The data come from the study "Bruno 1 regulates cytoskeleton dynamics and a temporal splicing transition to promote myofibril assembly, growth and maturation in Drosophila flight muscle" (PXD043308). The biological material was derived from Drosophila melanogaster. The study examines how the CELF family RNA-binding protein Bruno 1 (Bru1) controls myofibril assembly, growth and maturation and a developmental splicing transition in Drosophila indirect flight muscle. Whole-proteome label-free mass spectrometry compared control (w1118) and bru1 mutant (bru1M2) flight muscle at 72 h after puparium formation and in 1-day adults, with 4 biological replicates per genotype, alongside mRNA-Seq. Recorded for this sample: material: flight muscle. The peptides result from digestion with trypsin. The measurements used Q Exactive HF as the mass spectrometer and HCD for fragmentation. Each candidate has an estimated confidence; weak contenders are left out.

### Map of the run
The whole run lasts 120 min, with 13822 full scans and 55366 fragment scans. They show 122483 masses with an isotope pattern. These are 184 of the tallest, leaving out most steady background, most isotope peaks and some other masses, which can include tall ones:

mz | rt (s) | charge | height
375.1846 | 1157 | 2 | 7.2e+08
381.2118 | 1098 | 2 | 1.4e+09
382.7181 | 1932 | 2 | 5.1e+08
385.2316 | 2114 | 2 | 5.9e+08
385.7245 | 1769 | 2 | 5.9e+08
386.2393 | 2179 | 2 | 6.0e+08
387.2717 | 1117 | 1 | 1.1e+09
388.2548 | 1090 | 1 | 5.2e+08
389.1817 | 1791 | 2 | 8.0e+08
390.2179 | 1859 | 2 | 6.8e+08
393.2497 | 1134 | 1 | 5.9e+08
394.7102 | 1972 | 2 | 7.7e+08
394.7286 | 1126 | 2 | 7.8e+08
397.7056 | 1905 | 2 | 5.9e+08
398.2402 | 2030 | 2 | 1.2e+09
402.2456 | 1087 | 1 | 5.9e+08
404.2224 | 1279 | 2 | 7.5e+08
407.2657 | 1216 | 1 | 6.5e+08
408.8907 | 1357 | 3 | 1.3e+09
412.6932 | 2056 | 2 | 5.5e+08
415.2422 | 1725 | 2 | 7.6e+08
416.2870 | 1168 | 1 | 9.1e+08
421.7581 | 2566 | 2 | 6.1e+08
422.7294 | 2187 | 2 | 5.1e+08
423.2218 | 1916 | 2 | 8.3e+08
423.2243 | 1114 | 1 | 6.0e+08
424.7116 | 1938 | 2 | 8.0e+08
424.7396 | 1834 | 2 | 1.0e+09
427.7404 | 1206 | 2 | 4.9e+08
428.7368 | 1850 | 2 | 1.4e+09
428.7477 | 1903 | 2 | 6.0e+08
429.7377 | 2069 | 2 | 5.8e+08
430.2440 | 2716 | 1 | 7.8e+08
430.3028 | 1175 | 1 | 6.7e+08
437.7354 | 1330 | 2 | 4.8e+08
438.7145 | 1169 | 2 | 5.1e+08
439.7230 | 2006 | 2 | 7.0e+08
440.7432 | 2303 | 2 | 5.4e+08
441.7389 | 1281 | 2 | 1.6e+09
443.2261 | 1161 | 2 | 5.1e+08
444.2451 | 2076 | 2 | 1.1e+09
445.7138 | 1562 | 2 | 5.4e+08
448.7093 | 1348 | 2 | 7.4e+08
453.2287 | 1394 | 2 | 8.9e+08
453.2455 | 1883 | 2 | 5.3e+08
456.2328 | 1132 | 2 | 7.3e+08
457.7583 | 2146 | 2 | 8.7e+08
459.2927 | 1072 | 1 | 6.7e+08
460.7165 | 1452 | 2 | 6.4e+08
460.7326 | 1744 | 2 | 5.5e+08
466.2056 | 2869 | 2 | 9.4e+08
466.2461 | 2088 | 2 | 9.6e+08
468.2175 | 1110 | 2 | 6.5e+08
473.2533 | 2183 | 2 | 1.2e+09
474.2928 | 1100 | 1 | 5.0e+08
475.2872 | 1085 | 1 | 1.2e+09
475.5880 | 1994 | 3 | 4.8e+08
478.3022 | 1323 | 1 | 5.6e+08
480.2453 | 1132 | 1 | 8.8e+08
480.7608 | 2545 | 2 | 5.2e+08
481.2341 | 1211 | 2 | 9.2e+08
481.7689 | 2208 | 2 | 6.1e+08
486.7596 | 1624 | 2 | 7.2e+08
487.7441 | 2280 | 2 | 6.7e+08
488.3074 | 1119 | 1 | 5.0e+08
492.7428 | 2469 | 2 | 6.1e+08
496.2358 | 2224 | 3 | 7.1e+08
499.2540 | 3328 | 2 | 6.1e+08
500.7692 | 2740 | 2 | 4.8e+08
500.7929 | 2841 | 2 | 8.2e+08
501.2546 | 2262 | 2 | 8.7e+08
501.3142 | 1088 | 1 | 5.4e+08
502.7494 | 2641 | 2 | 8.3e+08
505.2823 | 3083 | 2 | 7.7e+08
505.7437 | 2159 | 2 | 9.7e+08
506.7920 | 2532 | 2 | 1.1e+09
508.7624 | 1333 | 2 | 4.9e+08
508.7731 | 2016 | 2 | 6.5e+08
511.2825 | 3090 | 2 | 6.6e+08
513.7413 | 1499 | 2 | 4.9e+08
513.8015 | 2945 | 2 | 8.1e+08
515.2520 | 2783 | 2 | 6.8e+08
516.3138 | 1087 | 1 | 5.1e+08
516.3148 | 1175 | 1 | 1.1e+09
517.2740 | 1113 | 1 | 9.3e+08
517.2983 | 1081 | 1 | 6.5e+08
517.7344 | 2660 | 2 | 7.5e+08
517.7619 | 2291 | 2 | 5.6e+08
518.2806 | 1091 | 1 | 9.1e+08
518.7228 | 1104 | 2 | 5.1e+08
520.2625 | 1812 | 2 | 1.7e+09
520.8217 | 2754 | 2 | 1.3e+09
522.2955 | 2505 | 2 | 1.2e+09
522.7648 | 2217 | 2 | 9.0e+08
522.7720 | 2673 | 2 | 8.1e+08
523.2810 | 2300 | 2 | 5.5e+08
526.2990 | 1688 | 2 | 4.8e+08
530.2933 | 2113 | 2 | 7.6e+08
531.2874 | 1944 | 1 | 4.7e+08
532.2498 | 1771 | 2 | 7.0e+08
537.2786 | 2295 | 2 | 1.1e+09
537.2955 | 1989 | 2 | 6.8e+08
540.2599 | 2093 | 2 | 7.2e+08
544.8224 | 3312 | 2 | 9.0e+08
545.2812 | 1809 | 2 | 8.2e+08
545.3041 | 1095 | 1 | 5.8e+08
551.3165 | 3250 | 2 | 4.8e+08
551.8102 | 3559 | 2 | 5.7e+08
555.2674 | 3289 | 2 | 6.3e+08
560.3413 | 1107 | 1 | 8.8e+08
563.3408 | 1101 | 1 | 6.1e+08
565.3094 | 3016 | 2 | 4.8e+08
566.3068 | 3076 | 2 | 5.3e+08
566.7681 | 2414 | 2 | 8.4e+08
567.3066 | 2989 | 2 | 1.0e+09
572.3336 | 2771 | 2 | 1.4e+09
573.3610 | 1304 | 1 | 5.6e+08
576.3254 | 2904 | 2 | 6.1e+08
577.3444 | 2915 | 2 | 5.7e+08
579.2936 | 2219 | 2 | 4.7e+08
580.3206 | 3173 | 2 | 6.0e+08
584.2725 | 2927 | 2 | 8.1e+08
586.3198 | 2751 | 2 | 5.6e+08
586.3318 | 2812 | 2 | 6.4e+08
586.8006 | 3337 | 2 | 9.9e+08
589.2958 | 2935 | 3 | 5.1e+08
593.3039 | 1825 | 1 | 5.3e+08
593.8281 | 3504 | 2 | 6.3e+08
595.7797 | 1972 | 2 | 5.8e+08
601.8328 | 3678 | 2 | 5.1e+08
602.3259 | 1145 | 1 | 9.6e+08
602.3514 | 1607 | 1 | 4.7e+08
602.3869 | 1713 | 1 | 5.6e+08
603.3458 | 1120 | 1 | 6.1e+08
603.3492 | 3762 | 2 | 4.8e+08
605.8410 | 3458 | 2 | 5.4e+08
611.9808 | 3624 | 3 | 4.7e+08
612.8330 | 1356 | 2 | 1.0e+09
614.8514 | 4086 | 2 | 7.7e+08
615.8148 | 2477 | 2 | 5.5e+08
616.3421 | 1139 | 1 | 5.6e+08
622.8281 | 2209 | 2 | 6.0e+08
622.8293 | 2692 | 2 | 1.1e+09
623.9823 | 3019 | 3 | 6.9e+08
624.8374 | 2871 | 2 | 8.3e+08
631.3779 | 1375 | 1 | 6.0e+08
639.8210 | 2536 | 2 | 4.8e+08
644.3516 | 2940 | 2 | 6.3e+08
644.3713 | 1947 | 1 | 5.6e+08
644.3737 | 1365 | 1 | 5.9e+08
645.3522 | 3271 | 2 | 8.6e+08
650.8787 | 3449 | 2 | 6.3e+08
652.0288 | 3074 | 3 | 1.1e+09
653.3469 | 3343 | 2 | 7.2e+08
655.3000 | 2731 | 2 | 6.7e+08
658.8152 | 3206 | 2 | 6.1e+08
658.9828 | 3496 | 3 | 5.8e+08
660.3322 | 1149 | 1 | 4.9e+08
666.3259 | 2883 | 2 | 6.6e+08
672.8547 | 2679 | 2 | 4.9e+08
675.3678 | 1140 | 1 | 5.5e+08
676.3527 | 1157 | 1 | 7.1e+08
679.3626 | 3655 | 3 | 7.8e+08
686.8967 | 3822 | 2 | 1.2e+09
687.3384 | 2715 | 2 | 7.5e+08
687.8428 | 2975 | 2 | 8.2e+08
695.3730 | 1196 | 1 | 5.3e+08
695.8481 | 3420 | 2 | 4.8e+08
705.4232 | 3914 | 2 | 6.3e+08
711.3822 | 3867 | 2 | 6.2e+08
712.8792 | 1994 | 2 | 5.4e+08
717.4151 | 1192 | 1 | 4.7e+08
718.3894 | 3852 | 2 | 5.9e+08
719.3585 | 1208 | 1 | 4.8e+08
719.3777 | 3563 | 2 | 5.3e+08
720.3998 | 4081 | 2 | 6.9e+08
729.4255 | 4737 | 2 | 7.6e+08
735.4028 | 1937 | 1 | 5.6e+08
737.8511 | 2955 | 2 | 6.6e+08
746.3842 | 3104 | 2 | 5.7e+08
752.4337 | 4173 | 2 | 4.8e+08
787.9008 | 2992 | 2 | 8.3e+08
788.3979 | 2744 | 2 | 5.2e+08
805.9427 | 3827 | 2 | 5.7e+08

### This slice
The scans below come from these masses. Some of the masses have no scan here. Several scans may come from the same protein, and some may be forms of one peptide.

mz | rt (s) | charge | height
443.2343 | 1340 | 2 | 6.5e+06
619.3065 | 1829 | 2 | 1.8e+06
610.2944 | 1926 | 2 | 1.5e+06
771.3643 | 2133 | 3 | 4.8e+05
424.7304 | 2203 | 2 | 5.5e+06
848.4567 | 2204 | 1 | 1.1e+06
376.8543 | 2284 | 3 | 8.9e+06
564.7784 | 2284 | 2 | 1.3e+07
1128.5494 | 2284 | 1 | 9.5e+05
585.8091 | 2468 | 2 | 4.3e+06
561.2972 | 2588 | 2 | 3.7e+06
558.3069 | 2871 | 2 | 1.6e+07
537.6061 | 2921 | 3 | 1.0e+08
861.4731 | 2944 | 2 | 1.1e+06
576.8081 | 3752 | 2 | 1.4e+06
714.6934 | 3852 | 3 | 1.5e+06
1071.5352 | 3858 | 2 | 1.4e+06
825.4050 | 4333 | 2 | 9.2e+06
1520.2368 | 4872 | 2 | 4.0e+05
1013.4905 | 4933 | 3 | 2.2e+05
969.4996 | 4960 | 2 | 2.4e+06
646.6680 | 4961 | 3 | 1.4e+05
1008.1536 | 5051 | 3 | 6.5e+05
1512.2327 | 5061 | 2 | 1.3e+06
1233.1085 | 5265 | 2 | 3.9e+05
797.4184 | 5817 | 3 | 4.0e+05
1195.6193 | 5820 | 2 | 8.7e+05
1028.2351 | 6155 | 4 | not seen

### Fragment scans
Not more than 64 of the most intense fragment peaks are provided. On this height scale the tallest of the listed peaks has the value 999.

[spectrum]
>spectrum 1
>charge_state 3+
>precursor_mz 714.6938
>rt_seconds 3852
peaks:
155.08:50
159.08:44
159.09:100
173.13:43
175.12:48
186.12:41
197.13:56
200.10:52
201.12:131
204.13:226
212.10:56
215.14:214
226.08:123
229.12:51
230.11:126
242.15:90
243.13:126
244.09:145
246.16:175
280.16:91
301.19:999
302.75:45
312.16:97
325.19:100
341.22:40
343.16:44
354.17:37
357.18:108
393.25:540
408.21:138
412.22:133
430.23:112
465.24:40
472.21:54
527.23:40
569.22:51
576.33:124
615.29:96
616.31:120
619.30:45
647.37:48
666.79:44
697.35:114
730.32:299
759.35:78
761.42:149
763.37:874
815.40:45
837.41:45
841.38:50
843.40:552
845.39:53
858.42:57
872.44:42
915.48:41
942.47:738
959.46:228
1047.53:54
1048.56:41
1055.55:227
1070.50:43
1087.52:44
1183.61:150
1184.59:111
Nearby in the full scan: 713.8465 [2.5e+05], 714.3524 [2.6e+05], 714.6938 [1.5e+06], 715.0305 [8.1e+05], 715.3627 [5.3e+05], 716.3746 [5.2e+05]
Top candidate: SGSFVHDIVLQTQNWEPGK 0.99
From: Large ribosomal subunit protein mL39 (mRpL39, Q9VUJ0)
Assigned peaks:
* 301.19 = y3
* 942.47 = b9
* 843.40 = b8
* 730.32 = b7
* 959.46 = y8
* 1055.55 = b10
* 204.13 = y2
* 1183.61 = b11
* 412.22 = y4-H2O
* 201.12 = int DI-CO
* 230.11 = int QT
* 616.31 = y5
* 430.23 = y4
* 159.09 = Imm-W
* 615.29 = b6
* 242.15 = int LQ
* 858.42 = y7
* 212.10 = int QT-H2O
* 229.12 = int DI
* 155.08 = int PG
* 841.38 = y7-NH3
* 815.40 = a8
* 1087.52 = y9
* 1070.50 = y9-NH3
* 186.12 = y2-H2O
* 341.22 = int VLQ
* 465.24 = int VHDI

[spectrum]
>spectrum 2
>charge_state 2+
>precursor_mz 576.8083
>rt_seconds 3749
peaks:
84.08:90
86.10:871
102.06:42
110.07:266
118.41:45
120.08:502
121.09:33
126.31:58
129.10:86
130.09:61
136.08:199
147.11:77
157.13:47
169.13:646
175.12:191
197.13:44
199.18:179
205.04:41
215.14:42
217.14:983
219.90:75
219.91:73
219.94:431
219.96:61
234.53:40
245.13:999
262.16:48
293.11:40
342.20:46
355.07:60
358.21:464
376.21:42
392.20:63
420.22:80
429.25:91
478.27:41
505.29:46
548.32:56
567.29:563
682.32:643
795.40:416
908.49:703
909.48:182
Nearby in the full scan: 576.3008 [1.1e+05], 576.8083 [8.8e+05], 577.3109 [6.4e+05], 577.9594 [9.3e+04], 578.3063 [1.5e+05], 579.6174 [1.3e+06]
Top candidate: LMLIDFGSTR 0.99
From: Coenzyme Q8 (Coq8, Q9VYI6)
Assigned peaks:
* 245.13 = b2
* 217.14 = a2
* 86.10 = Imm-L/I
* 908.49 = y8
* 682.32 = y6
* 567.29 = y5
* 120.08 = Imm-F
* 358.21 = b3
* 795.40 = y7
* 175.12 = y1
* 420.22 = y4
* 342.20 = int LID
* 121.09 = Imm-F+i

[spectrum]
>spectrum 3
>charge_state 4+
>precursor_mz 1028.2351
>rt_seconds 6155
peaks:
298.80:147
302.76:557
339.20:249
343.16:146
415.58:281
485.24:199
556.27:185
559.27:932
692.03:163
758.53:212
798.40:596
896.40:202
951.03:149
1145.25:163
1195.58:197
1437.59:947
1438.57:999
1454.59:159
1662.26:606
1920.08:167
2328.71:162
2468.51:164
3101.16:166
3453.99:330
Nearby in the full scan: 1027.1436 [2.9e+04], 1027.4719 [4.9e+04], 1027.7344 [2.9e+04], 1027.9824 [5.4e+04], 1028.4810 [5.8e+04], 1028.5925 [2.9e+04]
Top candidate: none found

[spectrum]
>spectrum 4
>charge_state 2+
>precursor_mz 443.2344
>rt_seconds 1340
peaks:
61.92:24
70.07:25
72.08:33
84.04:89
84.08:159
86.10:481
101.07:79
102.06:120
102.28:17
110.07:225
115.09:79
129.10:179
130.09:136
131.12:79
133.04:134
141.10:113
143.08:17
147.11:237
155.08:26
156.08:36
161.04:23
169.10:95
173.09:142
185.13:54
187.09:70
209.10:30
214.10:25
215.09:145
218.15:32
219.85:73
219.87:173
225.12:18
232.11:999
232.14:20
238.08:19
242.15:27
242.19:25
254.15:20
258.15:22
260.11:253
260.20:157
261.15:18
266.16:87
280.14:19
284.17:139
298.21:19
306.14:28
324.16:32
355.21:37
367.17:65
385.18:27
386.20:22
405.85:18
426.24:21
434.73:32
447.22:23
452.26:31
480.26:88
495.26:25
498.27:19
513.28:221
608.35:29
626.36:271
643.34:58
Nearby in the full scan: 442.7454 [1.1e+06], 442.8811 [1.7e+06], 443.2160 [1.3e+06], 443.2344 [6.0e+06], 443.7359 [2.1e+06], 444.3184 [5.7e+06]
Top candidate: C[Carbamidomethyl]VISAAHK 0.99
From: Large ribosomal subunit protein mL39 (mRpL39, Q9VUJ0)
Assigned peaks:
* 232.11 = a2
* 86.10 = Imm-L/I
* 626.36 = y6
* 260.11 = b2
* 147.11 = y1
* 110.07 = Imm-H
* 513.28 = y5
* 129.10 = y1-H2O
* 84.08 = Imm-K-NH3
* 284.17 = y2
* 130.09 = y1-NH3
* 133.04 = a1
* 266.16 = y2-H2O
* 115.09 = int AA-CO
* 367.17 = int SAAH
* 355.21 = y3
* 72.08 = Imm-V
* 434.73 = precursor-NH3²⁺
* 209.10 = int AH
* 608.35 = y6-H2O
* 495.26 = y5-H2O
* 426.24 = y4
* 280.14 = int AAH
* 143.08 = int AA

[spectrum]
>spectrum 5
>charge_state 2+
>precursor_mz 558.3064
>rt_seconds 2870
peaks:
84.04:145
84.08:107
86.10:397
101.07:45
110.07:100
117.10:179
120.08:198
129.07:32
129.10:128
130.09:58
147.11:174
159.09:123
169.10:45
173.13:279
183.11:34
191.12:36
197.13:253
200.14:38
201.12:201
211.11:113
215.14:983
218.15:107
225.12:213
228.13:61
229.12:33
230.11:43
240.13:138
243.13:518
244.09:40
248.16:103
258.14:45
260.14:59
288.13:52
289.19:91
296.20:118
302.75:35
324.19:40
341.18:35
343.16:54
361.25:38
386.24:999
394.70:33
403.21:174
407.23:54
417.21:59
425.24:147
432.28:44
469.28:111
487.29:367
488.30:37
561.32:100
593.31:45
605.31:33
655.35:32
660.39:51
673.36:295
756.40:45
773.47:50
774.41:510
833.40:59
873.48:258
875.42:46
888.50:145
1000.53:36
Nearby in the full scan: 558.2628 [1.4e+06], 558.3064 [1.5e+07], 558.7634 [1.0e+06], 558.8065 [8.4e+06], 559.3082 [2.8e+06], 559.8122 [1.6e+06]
Top candidate: ELVTWTPAAK 0.99
From: Nucleoside diphosphate kinase (awd, P08879)
Assigned peaks:
* 386.24 = y4
* 215.14 = a2
* 243.13 = b2
* 774.41 = y7
* 86.10 = Imm-L/I
* 487.29 = y5
* 673.36 = y6
* 873.48 = y8
* 225.12 = b2-H2O
* 201.12 = y2-NH3
* 147.11 = y1
* 425.24 = b4-H2O
* 84.04 = Imm-E-H2O
* 240.13 = int PAA
* 129.10 = y1-H2O
* 159.09 = Imm-W
* 469.28 = y5-H2O
* 218.15 = y2
* 84.08 = Imm-K-NH3
* 289.19 = y3
* 260.14 = int TW-CO
* 130.09 = y1-NH3
* 288.13 = int TW
* 756.40 = y7-H2O
* 169.10 = int PA
* 324.19 = b3-H2O
* 200.14 = y2-H2O
* 341.18 = int TPAA
* 655.35 = y6-H2O
Probably mixed in: VQDLVEATLK, charge 2, m/z 558.32; its peaks: b2 228.13, b3 343.16, y3 361.25, y4 432.28, y5 561.32, y6 660.39, y8 888.50

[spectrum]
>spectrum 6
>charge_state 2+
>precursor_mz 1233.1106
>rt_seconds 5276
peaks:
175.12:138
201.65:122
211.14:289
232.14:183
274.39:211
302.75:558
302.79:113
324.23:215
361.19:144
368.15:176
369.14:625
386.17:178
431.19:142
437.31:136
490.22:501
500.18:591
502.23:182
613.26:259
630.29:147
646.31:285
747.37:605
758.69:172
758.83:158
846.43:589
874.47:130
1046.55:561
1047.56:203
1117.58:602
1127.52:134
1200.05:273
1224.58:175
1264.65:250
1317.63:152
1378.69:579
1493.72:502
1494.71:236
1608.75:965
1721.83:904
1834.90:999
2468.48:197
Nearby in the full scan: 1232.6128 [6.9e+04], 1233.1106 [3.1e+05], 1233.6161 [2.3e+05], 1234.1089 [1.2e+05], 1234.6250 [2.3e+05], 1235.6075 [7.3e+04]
Top candidate: no peptide assigned

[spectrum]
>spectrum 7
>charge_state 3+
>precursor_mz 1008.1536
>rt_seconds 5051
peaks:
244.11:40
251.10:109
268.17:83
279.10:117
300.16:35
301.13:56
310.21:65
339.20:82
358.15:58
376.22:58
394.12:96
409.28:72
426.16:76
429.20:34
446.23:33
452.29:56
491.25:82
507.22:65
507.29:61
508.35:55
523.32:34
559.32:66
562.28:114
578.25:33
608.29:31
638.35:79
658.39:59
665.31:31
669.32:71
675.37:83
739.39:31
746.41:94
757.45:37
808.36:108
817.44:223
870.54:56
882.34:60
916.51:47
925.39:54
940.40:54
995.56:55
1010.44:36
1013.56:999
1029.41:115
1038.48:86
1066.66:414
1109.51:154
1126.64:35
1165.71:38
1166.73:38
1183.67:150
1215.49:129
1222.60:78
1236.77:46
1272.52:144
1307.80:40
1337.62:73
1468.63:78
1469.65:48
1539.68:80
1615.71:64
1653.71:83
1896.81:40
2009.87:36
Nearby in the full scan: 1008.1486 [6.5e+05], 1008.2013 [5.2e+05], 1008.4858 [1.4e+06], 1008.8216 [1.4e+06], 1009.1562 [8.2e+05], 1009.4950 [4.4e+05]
Top candidate: DYFMSTHFWGPVANWGIPVAALADTQK 0.99
From: Mitochondrial pyruvate carrier 1 (Mpc1, Q7KSC4)
Assigned peaks:
* 1013.56 = y10
* 817.44 = y8
* 1183.67 = y12
* 1272.52 = b10
* 1215.49 = b9
* 279.10 = b2
* 1029.41 = b8
* 562.28 = y5
* 251.10 = a2
* 746.41 = y7
* 675.37 = y6
* 268.17 = int PVA
* 1653.71 = b14
* 491.25 = y4
* 339.20 = int PVAA
* 1539.68 = b13
* 1222.60 = b22-NH3²⁺
* 1468.63 = b12
* 426.16 = b3
* 310.21 = int IPV
* 507.29 = y10²⁺
* 882.34 = b7
* 376.22 = y3
* 301.13 = int NW
* 452.29 = int PVAAL
* 995.56 = y10-H2O
* 940.40 = b16-NH3²⁺
* 916.51 = y9
* 1896.81 = b16
* 244.11 = int WG
* 2009.87 = b17
* 1126.64 = y11
* 300.16 = int LAD
* 523.32 = int PVAALA
Probably mixed in: VDIDEHSELALDYDVAAVPVLVVLQNGK, charge 3, m/z 1007.87; its peaks: y4 446.23, y5 559.32, y6 658.39, y7 757.45, y8 870.54, b8 925.39, b9 1038.48, y10 1066.66, b10 1109.51, y12 1236.77, y13 1307.80, b12 1337.62, b14 1615.71

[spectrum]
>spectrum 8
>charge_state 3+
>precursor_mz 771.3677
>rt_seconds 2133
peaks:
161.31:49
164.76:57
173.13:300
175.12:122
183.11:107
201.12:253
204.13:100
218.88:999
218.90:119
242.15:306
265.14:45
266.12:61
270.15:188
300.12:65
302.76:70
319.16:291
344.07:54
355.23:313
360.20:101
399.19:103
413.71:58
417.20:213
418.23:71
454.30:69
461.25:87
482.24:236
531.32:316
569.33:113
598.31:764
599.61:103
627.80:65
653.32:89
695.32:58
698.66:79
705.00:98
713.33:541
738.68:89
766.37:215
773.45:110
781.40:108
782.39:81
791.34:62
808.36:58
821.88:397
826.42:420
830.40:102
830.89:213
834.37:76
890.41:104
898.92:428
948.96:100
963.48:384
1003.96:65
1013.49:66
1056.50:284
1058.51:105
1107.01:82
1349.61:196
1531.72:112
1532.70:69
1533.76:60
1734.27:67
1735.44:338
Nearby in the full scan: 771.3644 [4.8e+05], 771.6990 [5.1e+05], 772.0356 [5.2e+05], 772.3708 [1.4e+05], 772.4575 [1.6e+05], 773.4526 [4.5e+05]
Top candidate: VTSEVHQNYYQHLDHTGQR 0.99
From: Secretory 24CD, isoform C (Sec24CD, M9PC99)
Assigned peaks:
* 598.31 = y5
* 713.33 = y6
* 898.92 = y14²⁺
* 826.42 = y7
* 821.88 = y13-NH3²⁺
* 963.48 = y8
* 173.13 = a2
* 1056.50 = y17²⁺
* 201.12 = b2
* 482.24 = y8²⁺
* 766.37 = y12²⁺
* 417.20 = b4
* 1349.61 = b11
* 270.15 = b3-H2O
* 175.12 = y1
* 1531.72 = y12
* 781.40 = b7
* 183.11 = b2-H2O
* 1058.51 = b9
* 890.41 = y14-NH3²⁺
* 399.19 = b4-H2O
* 830.40 = y13²⁺
* 360.20 = y3
* 653.32 = b6
* 461.25 = y4
* 1107.01 = y18²⁺
* 1003.96 = y16-H2O²⁺
* 627.80 = y10²⁺
* 266.12 = int HQ
* 413.71 = y7²⁺
* 695.32 = y6-H2O

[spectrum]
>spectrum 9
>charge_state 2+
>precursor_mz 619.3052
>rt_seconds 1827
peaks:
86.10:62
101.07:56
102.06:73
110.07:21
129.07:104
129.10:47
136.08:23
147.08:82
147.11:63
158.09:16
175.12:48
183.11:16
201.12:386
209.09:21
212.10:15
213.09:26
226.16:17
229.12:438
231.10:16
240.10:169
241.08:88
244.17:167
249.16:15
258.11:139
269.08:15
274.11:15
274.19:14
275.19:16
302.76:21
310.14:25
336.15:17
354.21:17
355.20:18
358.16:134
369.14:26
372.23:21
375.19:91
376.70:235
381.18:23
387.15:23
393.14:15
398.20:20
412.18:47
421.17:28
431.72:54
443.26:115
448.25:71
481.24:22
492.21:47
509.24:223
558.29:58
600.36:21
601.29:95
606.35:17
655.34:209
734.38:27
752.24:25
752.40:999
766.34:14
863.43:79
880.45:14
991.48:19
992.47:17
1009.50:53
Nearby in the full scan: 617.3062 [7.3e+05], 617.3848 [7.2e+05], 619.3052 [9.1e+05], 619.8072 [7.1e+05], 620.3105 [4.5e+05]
Top candidate: VEEQPPDAQPK 0.99
From: Coenzyme Q8 (Coq8, Q9VYI6)
Assigned peaks:
* 752.40 = y7
* 229.12 = b2
* 201.12 = a2
* 376.70 = y7²⁺
* 509.24 = int PPDAQ
* 655.34 = y6
* 240.10 = int EQ-H2O
* 244.17 = y2
* 258.11 = int EQ
* 358.16 = b3
* 443.26 = y4
* 863.43 = y8-NH3
* 102.06 = Imm-E
* 147.11 = y1
* 558.29 = y5
* 101.07 = Imm-Q
* 431.72 = y8-H2O²⁺
* 1009.50 = y9
* 412.18 = int PDAQ
* 129.10 = y1-H2O
* 734.38 = y7-H2O
* 213.09 = int PD
* 369.14 = int EEQ-H2O
* 310.14 = int PPD
* 387.15 = int EEQ
* 381.18 = int PPDA
* 372.23 = y3
* 991.48 = y9-H2O
* 355.20 = y3-NH3
* 226.16 = y2-H2O
* 992.47 = y9-NH3
* 880.45 = y8

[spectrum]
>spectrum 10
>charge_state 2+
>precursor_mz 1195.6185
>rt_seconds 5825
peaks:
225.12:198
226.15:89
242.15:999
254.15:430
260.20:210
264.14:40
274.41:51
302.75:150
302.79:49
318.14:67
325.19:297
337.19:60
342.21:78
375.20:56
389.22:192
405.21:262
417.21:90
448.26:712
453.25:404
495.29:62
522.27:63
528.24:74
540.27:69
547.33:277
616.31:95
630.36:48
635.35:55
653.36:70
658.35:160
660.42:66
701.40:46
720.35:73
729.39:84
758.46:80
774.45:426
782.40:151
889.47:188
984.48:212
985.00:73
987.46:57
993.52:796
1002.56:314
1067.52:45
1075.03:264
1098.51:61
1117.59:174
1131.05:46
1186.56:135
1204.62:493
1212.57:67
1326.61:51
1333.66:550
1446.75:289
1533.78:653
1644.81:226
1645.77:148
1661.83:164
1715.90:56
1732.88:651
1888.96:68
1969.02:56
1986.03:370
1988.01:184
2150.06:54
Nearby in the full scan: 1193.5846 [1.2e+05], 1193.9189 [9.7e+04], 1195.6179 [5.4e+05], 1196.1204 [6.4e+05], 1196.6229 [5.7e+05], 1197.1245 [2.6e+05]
Top candidate: IQYPGVAQSIESDIDNLVGMLK 0.99
From: Coenzyme Q8 (Coq8, Q9VYI6)
Assigned peaks:
* 242.15 = b2
* 993.52 = y19²⁺
* 448.26 = y4
* 1533.78 = y14
* 1732.88 = y16
* 1333.66 = y12
* 1204.62 = y11
* 254.15 = int PGV
* 774.45 = y7
* 453.25 = int PGVAQ
* 1986.03 = y19
* 1002.56 = y9
* 325.19 = int PGVA
* 1446.75 = y13
* 547.33 = y5
* 1075.03 = y20²⁺
* 405.21 = b3
* 1644.81 = y15-NH3
* 260.20 = y2
* 225.12 = b2-NH3
* 889.47 = y8
* 1117.59 = y10
* 1661.83 = y15
* 658.35 = b6
* 417.21 = int YPGV
* 729.39 = b7
* 985.00 = y19-NH3²⁺
* 540.27 = int PGVAQS
* 1888.96 = y18
* 318.14 = int YPG
* 660.42 = y6
* 1969.02 = y19-NH3
* 630.36 = a6
* 701.40 = a7

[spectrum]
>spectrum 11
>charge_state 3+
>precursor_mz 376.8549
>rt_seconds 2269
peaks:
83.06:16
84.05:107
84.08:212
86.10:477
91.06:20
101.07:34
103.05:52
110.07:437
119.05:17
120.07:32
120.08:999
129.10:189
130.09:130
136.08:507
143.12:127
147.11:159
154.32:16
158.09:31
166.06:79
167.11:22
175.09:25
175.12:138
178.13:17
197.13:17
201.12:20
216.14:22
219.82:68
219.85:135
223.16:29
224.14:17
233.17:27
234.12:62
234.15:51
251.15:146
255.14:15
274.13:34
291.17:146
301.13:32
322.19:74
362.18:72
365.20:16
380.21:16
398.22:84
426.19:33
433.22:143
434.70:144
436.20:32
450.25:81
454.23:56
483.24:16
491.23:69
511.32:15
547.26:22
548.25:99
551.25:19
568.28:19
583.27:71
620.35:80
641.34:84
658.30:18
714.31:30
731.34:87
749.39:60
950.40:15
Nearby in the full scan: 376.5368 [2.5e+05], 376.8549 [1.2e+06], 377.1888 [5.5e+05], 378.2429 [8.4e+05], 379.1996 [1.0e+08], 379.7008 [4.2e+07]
Top candidate: FLHYNYGSK 0.99
From: Mitochondrial pyruvate carrier 1 (Mpc1, Q7KSC4)
Assigned peaks:
* 120.08 = Imm-F
* 136.08 = Imm-Y
* 86.10 = Imm-L/I
* 110.07 = Imm-H
* 84.08 = Imm-K-NH3
* 129.10 = y1-H2O
* 147.11 = y1
* 251.15 = int LH
* 291.17 = y3
* 434.70 = y7²⁺
* 130.09 = y1-NH3
* 731.34 = y6
* 398.22 = b3
* 454.23 = y4
* 234.15 = y2
* 426.19 = y7-NH3²⁺
* 301.13 = int HY
* 714.31 = y6-NH3
* 223.16 = int LH-CO
* 233.17 = a2
* 216.14 = y2-H2O
* 551.25 = y5-NH3
* 568.28 = y5
* 658.30 = b5-NH3
* 380.21 = b3-H2O

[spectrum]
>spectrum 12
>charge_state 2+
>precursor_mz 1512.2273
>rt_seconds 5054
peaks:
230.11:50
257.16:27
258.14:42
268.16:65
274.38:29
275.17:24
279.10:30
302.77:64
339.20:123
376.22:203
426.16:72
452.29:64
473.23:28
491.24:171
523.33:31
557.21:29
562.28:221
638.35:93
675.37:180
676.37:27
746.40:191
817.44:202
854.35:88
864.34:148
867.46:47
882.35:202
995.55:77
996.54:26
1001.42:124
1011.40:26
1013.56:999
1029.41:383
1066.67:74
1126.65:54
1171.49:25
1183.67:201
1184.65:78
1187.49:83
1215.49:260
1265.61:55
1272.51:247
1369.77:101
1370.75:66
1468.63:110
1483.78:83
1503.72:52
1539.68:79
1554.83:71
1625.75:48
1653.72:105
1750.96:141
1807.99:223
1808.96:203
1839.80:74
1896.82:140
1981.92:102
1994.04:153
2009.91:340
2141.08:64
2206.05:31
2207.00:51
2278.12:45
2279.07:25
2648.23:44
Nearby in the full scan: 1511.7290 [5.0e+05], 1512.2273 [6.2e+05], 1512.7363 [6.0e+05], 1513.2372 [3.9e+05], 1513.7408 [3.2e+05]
Top candidate: DYFMSTHFWGPVANWGIPVAALADTQK at M+1 0.99
From: Mitochondrial pyruvate carrier 1 (Mpc1, Q7KSC4)
Assigned peaks:
* 1013.56 = y10
* 1029.41 = b8
* 2009.91 = b17
* 1215.49 = b9
* 1272.51 = b10
* 1807.99 = y18
* 562.28 = y5
* 376.22 = y3
* 817.44 = y8
* 882.35 = b7
* 1183.67 = y12
* 746.40 = y7
* 675.37 = y6
* 491.24 = y4
* 1994.04 = y19
* 864.34 = b7-H2O
* 1750.96 = y17
* 1896.82 = b16
* 1001.42 = a8
* 339.20 = int PVAA
* 1468.63 = b12
* 1653.72 = b14
* 854.35 = a7
* 1483.78 = y14
* 1187.49 = a9
* 1539.68 = b13
* 995.55 = y10-H2O
* 1839.80 = b15
* 426.16 = b3
* 1554.83 = y15
* 268.16 = int PVA
* 452.29 = int PVAAL
* 1126.65 = y11
* 230.11 = int TQ
* 867.46 = y17-NH3²⁺
* 258.14 = y2-NH3
* 523.33 = int PVAALA
* 2206.05 = b19
* 279.10 = b2
* 557.21 = b4
* 676.37 = y13-H2O²⁺
* 257.16 = y2-H2O
* 1011.40 = b8-H2O
* 996.54 = y10-NH3
* 275.17 = y2

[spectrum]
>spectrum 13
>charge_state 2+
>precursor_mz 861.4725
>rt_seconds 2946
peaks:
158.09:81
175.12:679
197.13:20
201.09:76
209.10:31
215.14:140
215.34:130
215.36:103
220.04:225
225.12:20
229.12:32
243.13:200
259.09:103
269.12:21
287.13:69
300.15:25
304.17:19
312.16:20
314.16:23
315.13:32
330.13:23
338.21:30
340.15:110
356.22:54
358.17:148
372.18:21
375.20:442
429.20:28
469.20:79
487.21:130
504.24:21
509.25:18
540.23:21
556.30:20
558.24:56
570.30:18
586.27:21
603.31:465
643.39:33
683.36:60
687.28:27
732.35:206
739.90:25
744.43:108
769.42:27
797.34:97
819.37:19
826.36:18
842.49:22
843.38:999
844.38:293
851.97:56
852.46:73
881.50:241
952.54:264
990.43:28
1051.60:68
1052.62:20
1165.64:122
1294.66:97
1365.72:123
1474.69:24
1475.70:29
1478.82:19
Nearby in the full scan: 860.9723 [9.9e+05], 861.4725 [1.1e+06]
Top candidate: ELIAENVAHTQQLVR at M+1 0.99
From: Coenzyme Q8 (Coq8, Q9VYI6)
Assigned peaks:
* 175.12 = y1
* 952.54 = y8
* 881.50 = y7
* 243.13 = b2
* 215.14 = a2
* 1365.72 = y12
* 1165.64 = y10
* 744.43 = y6
* 1294.66 = y11
* 158.09 = y1-NH3
* 852.46 = precursor-NH3²⁺
* 1051.60 = y9
* 683.36 = y12²⁺
* 851.97 = precursor-H2O²⁺
* 356.22 = b3
* 643.39 = y5
* 315.13 = int AEN
* 338.21 = b3-H2O
* 769.42 = b7
* 739.90 = y13²⁺
* 225.12 = b2-H2O
* 556.30 = b5
* 1478.82 = y13

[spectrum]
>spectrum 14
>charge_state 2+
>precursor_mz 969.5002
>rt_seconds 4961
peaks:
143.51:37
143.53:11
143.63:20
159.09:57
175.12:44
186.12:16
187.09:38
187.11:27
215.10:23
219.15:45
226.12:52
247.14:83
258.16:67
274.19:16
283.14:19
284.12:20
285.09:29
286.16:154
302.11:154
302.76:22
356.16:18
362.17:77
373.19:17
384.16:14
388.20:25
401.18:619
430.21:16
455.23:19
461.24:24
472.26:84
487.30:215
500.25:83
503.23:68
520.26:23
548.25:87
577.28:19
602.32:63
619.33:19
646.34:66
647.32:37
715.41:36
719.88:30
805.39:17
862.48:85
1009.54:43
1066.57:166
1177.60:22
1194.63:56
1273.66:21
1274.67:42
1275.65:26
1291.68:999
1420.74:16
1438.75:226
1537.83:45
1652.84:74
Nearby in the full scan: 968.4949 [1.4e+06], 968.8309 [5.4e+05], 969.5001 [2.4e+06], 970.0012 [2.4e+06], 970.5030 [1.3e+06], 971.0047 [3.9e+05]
Top candidate: VWDVFPQGFFIDNVVR 0.99
From: Coenzyme Q8 (Coq8, Q9VYI6)
Assigned peaks:
* 1291.68 = y11
* 401.18 = b3
* 1438.75 = y12
* 487.30 = y4
* 1066.57 = y9
* 286.16 = b2
* 302.11 = int WD
* 548.25 = int WDVF
* 862.48 = y7
* 472.26 = a4
* 500.25 = b4
* 247.14 = int VF
* 362.17 = int DVF
* 1652.84 = y14
* 258.16 = a2
* 646.34 = y11²⁺
* 159.09 = Imm-W
* 1194.63 = y10
* 226.12 = int PQ
* 1537.83 = y13
* 219.15 = int VF-CO
* 175.12 = y1
* 1009.54 = y8
* 647.32 = b5
* 715.41 = y6
* 719.88 = y12²⁺
* 187.11 = int DV-CO
* 215.10 = int DV
* 1177.60 = y10-NH3
* 1273.66 = y11-H2O
* 577.28 = int PQGFF
* 619.33 = a5
* 283.14 = int PQG
* 373.19 = a3
* 430.21 = int FPQG
* 1420.74 = y12-H2O
* 274.19 = y2

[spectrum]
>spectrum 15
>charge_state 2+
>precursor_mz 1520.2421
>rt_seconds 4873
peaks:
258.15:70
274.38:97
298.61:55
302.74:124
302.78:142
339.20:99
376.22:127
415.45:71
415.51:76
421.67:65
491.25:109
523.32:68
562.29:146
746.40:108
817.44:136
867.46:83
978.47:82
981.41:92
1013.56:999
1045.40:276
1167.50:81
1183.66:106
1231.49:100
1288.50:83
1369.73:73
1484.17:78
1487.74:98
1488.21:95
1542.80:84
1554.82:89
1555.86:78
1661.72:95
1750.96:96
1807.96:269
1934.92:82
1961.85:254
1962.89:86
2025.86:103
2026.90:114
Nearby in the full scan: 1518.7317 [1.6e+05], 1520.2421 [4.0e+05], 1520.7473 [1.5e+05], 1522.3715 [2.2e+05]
Top candidate: DYFM[Oxidation]STHFWGPVANWGIPVAALADTQK at M+1 0.90
From: Mitochondrial pyruvate carrier 1 (Mpc1, Q7KSC4)
Assigned peaks:
* 1013.56 = y10
* 1045.40 = b8
* 1807.96 = y18
* 562.29 = y5
* 817.44 = y8
* 376.22 = y3
* 491.25 = y4
* 746.40 = y7
* 1183.66 = y12
* 2025.86 = b17
* 1231.49 = b9
* 339.20 = int PVAA
* 1750.96 = y17
* 981.41 = b8-CH4SO
* 1554.82 = y15
* 1288.50 = b10
* 867.46 = y17-NH3²⁺
* 1369.73 = y13
* 258.15 = y2-NH3
* 523.32 = int PVAALA

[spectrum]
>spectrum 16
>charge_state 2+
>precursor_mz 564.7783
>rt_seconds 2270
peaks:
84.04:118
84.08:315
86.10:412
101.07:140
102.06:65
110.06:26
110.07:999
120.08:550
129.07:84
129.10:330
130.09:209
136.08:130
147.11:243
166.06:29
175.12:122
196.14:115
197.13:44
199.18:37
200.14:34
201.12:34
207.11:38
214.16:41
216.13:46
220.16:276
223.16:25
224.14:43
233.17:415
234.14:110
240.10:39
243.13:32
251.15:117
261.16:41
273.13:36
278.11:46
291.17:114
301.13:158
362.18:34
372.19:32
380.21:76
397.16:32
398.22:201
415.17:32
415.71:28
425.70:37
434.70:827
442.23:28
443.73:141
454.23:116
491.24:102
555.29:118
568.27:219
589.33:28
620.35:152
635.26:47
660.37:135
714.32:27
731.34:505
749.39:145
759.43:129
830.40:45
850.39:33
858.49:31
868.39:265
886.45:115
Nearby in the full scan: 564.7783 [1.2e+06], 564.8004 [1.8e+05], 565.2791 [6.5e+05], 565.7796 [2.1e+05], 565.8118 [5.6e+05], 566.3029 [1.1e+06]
Same neutral mass as scan 11, in a different charge state and at about the same time. Recurring here: scan 11's b3, y1, y2, y3, y4, y5, y6 and y7²⁺.
Top candidate: FLHYNYGSK 0.99
From: Mitochondrial pyruvate carrier 1 (Mpc1, Q7KSC4)
Assigned peaks:
* 110.07 = Imm-H
* 434.70 = y7²⁺
* 120.08 = Imm-F
* 731.34 = y6
* 233.17 = a2
* 86.10 = Imm-L/I
* 129.10 = y1-H2O
* 84.08 = Imm-K-NH3
* 868.39 = y7
* 147.11 = y1
* 568.27 = y5
* 130.09 = y1-NH3
* 398.22 = b3
* 301.13 = int HY
* 136.08 = Imm-Y
* 251.15 = int LH
* 454.23 = y4
* 291.17 = y3
* 234.14 = y2
* 491.24 = y8²⁺
* 380.21 = b3-H2O
* 216.13 = y2-H2O
* 278.11 = int YN
* 261.16 = b2
* 425.70 = y7-H2O²⁺
* 273.13 = int HY-CO
* 415.17 = int HYN
* 714.32 = y6-NH3
* 223.16 = int LH-CO

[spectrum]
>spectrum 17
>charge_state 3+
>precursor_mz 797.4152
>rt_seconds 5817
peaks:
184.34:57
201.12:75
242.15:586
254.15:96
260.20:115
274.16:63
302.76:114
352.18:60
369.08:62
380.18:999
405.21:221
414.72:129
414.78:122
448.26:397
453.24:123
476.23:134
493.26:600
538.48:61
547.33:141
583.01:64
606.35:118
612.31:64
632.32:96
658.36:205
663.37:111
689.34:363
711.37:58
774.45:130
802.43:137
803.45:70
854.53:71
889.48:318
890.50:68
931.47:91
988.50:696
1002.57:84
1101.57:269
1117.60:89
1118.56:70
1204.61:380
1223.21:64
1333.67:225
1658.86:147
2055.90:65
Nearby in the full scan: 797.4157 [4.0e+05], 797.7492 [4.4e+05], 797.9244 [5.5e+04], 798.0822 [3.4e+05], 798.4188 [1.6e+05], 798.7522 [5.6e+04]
Same neutral mass as scan 10, in a different charge state and at about the same time. Shared peaks include scan 10's y4, y5, y7, y8, y9, y10, y11 and y12.
Top candidate: IQYPGVAQSIESDIDNLVGMLK 0.99
From: Coenzyme Q8 (Coq8, Q9VYI6)
Assigned peaks:
* 242.15 = b2
* 448.26 = y4
* 1204.61 = y11
* 889.48 = y8
* 1333.67 = y12
* 405.21 = b3
* 658.36 = b6
* 547.33 = y5
* 774.45 = y7
* 453.24 = int PGVAQ
* 260.20 = y2
* 254.15 = int PGV
* 1117.60 = y10
* 1002.57 = y9
* 711.37 = b7-H2O

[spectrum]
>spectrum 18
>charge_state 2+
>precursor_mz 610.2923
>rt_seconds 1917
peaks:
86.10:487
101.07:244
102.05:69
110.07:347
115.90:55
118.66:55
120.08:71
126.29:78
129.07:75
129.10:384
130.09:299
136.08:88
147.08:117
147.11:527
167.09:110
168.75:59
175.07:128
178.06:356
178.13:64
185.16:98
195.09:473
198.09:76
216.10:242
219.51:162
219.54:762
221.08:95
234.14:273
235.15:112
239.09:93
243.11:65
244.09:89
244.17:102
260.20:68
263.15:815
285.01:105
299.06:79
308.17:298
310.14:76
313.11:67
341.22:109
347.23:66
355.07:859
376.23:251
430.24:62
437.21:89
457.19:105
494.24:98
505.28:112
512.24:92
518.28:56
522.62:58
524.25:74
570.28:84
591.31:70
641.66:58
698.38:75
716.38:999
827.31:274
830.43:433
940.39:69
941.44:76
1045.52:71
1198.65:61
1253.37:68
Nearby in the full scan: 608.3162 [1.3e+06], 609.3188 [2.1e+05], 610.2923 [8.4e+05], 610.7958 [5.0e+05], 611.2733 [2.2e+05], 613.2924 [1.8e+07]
Top candidate: SSSQNPTEELK 0.99
From: Coenzyme Q8 (Coq8, Q9VYI6)
Assigned peaks:
* 716.38 = y6
* 147.11 = y1
* 86.10 = Imm-L/I
* 830.43 = y7
* 129.10 = y1-H2O
* 130.09 = y1-NH3
* 101.07 = Imm-Q
* 175.07 = b2
* 147.08 = a2
* 457.19 = int PTEE
* 244.09 = b3-H2O
* 570.28 = int PTEEL
* 698.38 = y6-H2O
* 1045.52 = y9
* 102.05 = Imm-E
* 260.20 = y2
* 518.28 = y4

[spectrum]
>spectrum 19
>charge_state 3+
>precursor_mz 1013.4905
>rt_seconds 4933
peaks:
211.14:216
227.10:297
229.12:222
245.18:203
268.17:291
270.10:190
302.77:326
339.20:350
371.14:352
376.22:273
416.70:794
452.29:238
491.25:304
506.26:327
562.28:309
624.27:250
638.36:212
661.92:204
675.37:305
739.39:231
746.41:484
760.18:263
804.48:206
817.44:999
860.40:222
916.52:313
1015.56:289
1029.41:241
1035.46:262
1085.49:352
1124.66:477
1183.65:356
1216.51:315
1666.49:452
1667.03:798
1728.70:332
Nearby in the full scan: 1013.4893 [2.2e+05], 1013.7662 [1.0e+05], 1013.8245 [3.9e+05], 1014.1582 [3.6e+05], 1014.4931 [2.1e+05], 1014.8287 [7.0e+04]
Against scan 7, this peptide measures about 16.01 Da heavier. Recurring here: that scan's y3, y4, y5, y6, y7, y8, y9 and y12.
Top candidate: DYFM[Oxidation]STHFWGPVANWGIPVAALADTQK 0.85 / other 0.15
From: Mitochondrial pyruvate carrier 1 (Mpc1, Q7KSC4)
Assigned peaks:
* 817.44 = y8
* 746.41 = y7
* 1183.65 = y12
* 339.20 = int PVAA
* 916.52 = y9
* 562.28 = y5
* 675.37 = y6
* 491.25 = y4
* 268.17 = int PVA
* 376.22 = y3

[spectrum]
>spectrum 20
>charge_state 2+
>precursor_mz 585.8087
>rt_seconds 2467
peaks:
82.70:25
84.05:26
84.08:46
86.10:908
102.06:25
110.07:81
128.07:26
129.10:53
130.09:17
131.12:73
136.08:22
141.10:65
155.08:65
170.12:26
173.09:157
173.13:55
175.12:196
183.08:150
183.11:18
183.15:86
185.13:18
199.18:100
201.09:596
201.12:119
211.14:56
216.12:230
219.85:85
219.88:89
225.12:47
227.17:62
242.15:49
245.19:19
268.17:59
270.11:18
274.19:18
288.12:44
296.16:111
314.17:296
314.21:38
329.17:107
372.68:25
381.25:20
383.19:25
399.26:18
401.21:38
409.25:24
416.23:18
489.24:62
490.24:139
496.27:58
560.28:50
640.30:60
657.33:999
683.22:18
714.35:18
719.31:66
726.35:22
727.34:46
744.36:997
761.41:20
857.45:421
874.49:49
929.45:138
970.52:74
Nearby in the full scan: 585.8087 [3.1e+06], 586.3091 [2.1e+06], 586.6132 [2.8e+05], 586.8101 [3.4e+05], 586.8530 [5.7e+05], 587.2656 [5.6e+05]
Top candidate: EALLSPANAER 0.99
From: Coenzyme Q8 (Coq8, Q9VYI6)
Assigned peaks:
* 657.33 = y6
* 744.36 = y7
* 86.10 = Imm-L/I
* 201.09 = b2
* 857.45 = y8
* 314.17 = b3
* 175.12 = y1
* 173.09 = a2
* 183.08 = b2-H2O
* 201.12 = int LS
* 296.16 = b3-H2O
* 329.17 = y6²⁺
* 199.18 = int LL-CO
* 970.52 = y9
* 227.17 = int LL
* 489.24 = y4
* 640.30 = y6-NH3
* 496.27 = b5-H2O
* 173.13 = int LS-CO
* 560.28 = y5
* 727.34 = y7-NH3
* 314.21 = int LLS
* 84.05 = Imm-E-H2O
* 102.06 = a1
* 372.68 = y7²⁺
* 409.25 = b4-H2O
* 726.35 = y7-H2O
* 183.11 = int LS-H2O
* 185.13 = int AL

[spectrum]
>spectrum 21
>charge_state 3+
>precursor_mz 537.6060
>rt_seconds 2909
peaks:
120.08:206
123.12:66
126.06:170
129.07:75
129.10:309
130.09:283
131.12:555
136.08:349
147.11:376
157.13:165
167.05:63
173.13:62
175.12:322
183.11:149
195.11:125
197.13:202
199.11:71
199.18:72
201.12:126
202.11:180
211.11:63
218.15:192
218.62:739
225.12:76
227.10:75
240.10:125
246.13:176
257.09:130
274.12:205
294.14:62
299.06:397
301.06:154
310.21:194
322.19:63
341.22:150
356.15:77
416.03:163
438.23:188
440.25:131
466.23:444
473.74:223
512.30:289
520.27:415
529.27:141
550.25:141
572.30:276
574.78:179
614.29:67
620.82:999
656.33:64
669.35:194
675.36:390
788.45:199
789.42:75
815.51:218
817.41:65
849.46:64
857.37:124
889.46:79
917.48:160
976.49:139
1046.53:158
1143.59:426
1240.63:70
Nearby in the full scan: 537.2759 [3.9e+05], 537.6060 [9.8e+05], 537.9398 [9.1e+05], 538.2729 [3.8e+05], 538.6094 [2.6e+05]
Top candidate: LC[Carbamidomethyl]PPPEEIYSIHR 0.99
From: Coenzyme Q8 (Coq8, Q9VYI6)
Assigned peaks:
* 620.82 = y10²⁺
* 1143.59 = y9
* 675.36 = y5
* 136.08 = Imm-Y
* 175.12 = y1
* 512.30 = y4
* 572.30 = y9²⁺
* 274.12 = b2
* 788.45 = y6
* 669.35 = y11²⁺
* 246.13 = a2
* 917.48 = y7
* 1046.53 = y8
* 550.25 = int PPPEE
* 356.15 = int PEE
* 1240.63 = y10

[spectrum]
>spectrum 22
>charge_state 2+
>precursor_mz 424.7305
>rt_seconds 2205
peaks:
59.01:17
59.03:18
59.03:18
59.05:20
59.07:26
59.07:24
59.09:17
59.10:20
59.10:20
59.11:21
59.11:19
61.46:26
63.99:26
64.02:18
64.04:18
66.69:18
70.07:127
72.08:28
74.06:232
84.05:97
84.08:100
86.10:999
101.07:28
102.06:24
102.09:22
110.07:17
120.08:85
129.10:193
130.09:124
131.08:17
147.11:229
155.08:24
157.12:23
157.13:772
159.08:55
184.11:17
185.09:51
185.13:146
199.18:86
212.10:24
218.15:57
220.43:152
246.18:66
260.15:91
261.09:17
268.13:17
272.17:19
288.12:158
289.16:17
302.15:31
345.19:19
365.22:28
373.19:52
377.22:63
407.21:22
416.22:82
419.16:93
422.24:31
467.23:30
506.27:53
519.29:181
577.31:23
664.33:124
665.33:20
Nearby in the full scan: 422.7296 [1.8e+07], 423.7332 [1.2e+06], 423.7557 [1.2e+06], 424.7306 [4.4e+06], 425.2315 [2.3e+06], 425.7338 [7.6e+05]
Top candidate: ALSAEMVK 0.99
From: Large ribosomal subunit protein mL39 (mRpL39, Q9VUJ0)
Assigned peaks:
* 86.10 = Imm-L/I
* 157.13 = a2
* 147.11 = y1
* 129.10 = y1-H2O
* 288.12 = int SAE
* 185.13 = b2
* 664.33 = y6
* 130.09 = y1-NH3
* 84.08 = Imm-K-NH3
* 84.05 = Imm-E-H2O
* 416.22 = precursor-NH3²⁺
* 246.18 = y2
* 377.22 = y3
* 159.08 = int SA
* 506.27 = y4
* 72.08 = Imm-V
* 102.06 = Imm-E
* 577.31 = y5
* 131.08 = int SA-CO
* 261.09 = int EM

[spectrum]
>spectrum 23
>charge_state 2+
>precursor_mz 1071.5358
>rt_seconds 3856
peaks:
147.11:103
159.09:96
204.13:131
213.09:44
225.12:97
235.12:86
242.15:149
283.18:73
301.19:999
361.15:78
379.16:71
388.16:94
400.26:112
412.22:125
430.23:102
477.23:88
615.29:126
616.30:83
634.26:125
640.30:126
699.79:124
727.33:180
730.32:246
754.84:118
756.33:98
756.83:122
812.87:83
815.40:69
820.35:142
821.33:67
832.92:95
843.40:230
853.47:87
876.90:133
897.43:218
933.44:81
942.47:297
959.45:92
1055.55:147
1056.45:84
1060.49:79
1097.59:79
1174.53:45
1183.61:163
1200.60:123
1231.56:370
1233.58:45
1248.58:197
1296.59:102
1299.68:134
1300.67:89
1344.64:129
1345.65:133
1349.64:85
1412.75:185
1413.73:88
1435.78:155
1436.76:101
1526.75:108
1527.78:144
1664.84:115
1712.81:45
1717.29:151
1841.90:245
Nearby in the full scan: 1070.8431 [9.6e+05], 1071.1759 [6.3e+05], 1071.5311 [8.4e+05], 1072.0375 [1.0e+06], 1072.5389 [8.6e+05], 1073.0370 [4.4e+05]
Same neutral mass as scan 1, at another charge and at about the same time. Recurring here: that scan's b9, b10, b11, y2, y3, y4, y5 and y8.
Top candidate: SGSFVHDIVLQTQNWEPGK 0.99
From: Large ribosomal subunit protein mL39 (mRpL39, Q9VUJ0)
Assigned peaks:
* 301.19 = y3
* 942.47 = b9
* 730.32 = b7
* 1841.90 = b16
* 843.40 = b8
* 1412.75 = y12
* 1183.61 = b11
* 242.15 = int LQ
* 1055.55 = b10
* 1527.78 = y13
* 1299.68 = y11
* 204.13 = y2
* 615.29 = b6
* 412.22 = y4-H2O
* 1200.60 = y10
* 1664.84 = y14
* 1526.75 = b14
* 147.11 = y1
* 430.23 = y4
* 159.09 = Imm-W
* 832.92 = y14²⁺
* 959.45 = y8
* 616.30 = y5
* 361.15 = b4-H2O
* 283.18 = y3-H2O
* 379.16 = b4
* 815.40 = a8
* 1712.81 = b15

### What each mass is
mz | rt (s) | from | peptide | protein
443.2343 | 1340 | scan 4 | C[Carbamidomethyl]VISAAHK | mRpL39
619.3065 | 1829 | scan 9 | VEEQPPDAQPK | Coq8
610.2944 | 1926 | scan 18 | SSSQNPTEELK | Coq8
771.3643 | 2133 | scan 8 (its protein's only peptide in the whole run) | VTSEVHQNYYQHLDHTGQR | Sec24CD (rests on one peptide)
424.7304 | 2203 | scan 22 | ALSAEMVK | mRpL39
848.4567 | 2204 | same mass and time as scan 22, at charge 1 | ALSAEMVK | mRpL39
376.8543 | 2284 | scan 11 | FLHYNYGSK | Mpc1
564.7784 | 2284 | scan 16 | FLHYNYGSK | Mpc1
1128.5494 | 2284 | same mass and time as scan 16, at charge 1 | FLHYNYGSK | Mpc1
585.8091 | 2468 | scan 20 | EALLSPANAER | Coq8
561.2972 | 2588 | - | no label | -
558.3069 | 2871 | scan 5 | ELVTWTPAAK | awd
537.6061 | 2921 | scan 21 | LC[Carbamidomethyl]PPPEEIYSIHR | Coq8
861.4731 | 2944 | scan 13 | ELIAENVAHTQQLVR at M+1 | Coq8
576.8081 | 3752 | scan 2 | LMLIDFGSTR | Coq8
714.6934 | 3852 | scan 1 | SGSFVHDIVLQTQNWEPGK | mRpL39
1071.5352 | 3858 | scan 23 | SGSFVHDIVLQTQNWEPGK | mRpL39
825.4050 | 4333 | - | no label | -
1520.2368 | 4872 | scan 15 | DYFM[Oxidation]STHFWGPVANWGIPVAALADTQK at M+1 | Mpc1
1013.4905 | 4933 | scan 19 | DYFM[Oxidation]STHFWGPVANWGIPVAALADTQK | Mpc1
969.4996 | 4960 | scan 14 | VWDVFPQGFFIDNVVR | Coq8
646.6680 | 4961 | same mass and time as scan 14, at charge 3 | VWDVFPQGFFIDNVVR | Coq8
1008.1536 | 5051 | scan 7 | DYFMSTHFWGPVANWGIPVAALADTQK | Mpc1
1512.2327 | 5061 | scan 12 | DYFMSTHFWGPVANWGIPVAALADTQK at M+1 | Mpc1
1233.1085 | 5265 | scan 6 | no label | -
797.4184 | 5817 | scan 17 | IQYPGVAQSIESDIDNLVGMLK | Coq8
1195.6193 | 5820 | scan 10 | IQYPGVAQSIESDIDNLVGMLK | Coq8
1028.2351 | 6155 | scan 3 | no label | -

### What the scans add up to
- Scans 1, 4, 22 and 23: 3 peptides of Large ribosomal subunit protein mL39 (mRpL39, Q9VUJ0). These scans cover residues 169-187, 192-199 and 268-275 of its 333 residues.
- Scans 2, 9, 10, 13, 14, 17, 18, 20 and 21: 8 peptides of Coenzyme Q8 (Coq8, Q9VYI6). These scans cover residues 41-66, 197-207, 270-280, 377-414, 521-530 and 617-629 of its 661 residues.
- Scans 7, 11, 12, 15, 16 and 19: 2 peptides of Mitochondrial pyruvate carrier 1 (Mpc1, Q7KSC4). These scans cover residues 17-43 and 95-103 of its 107 residues.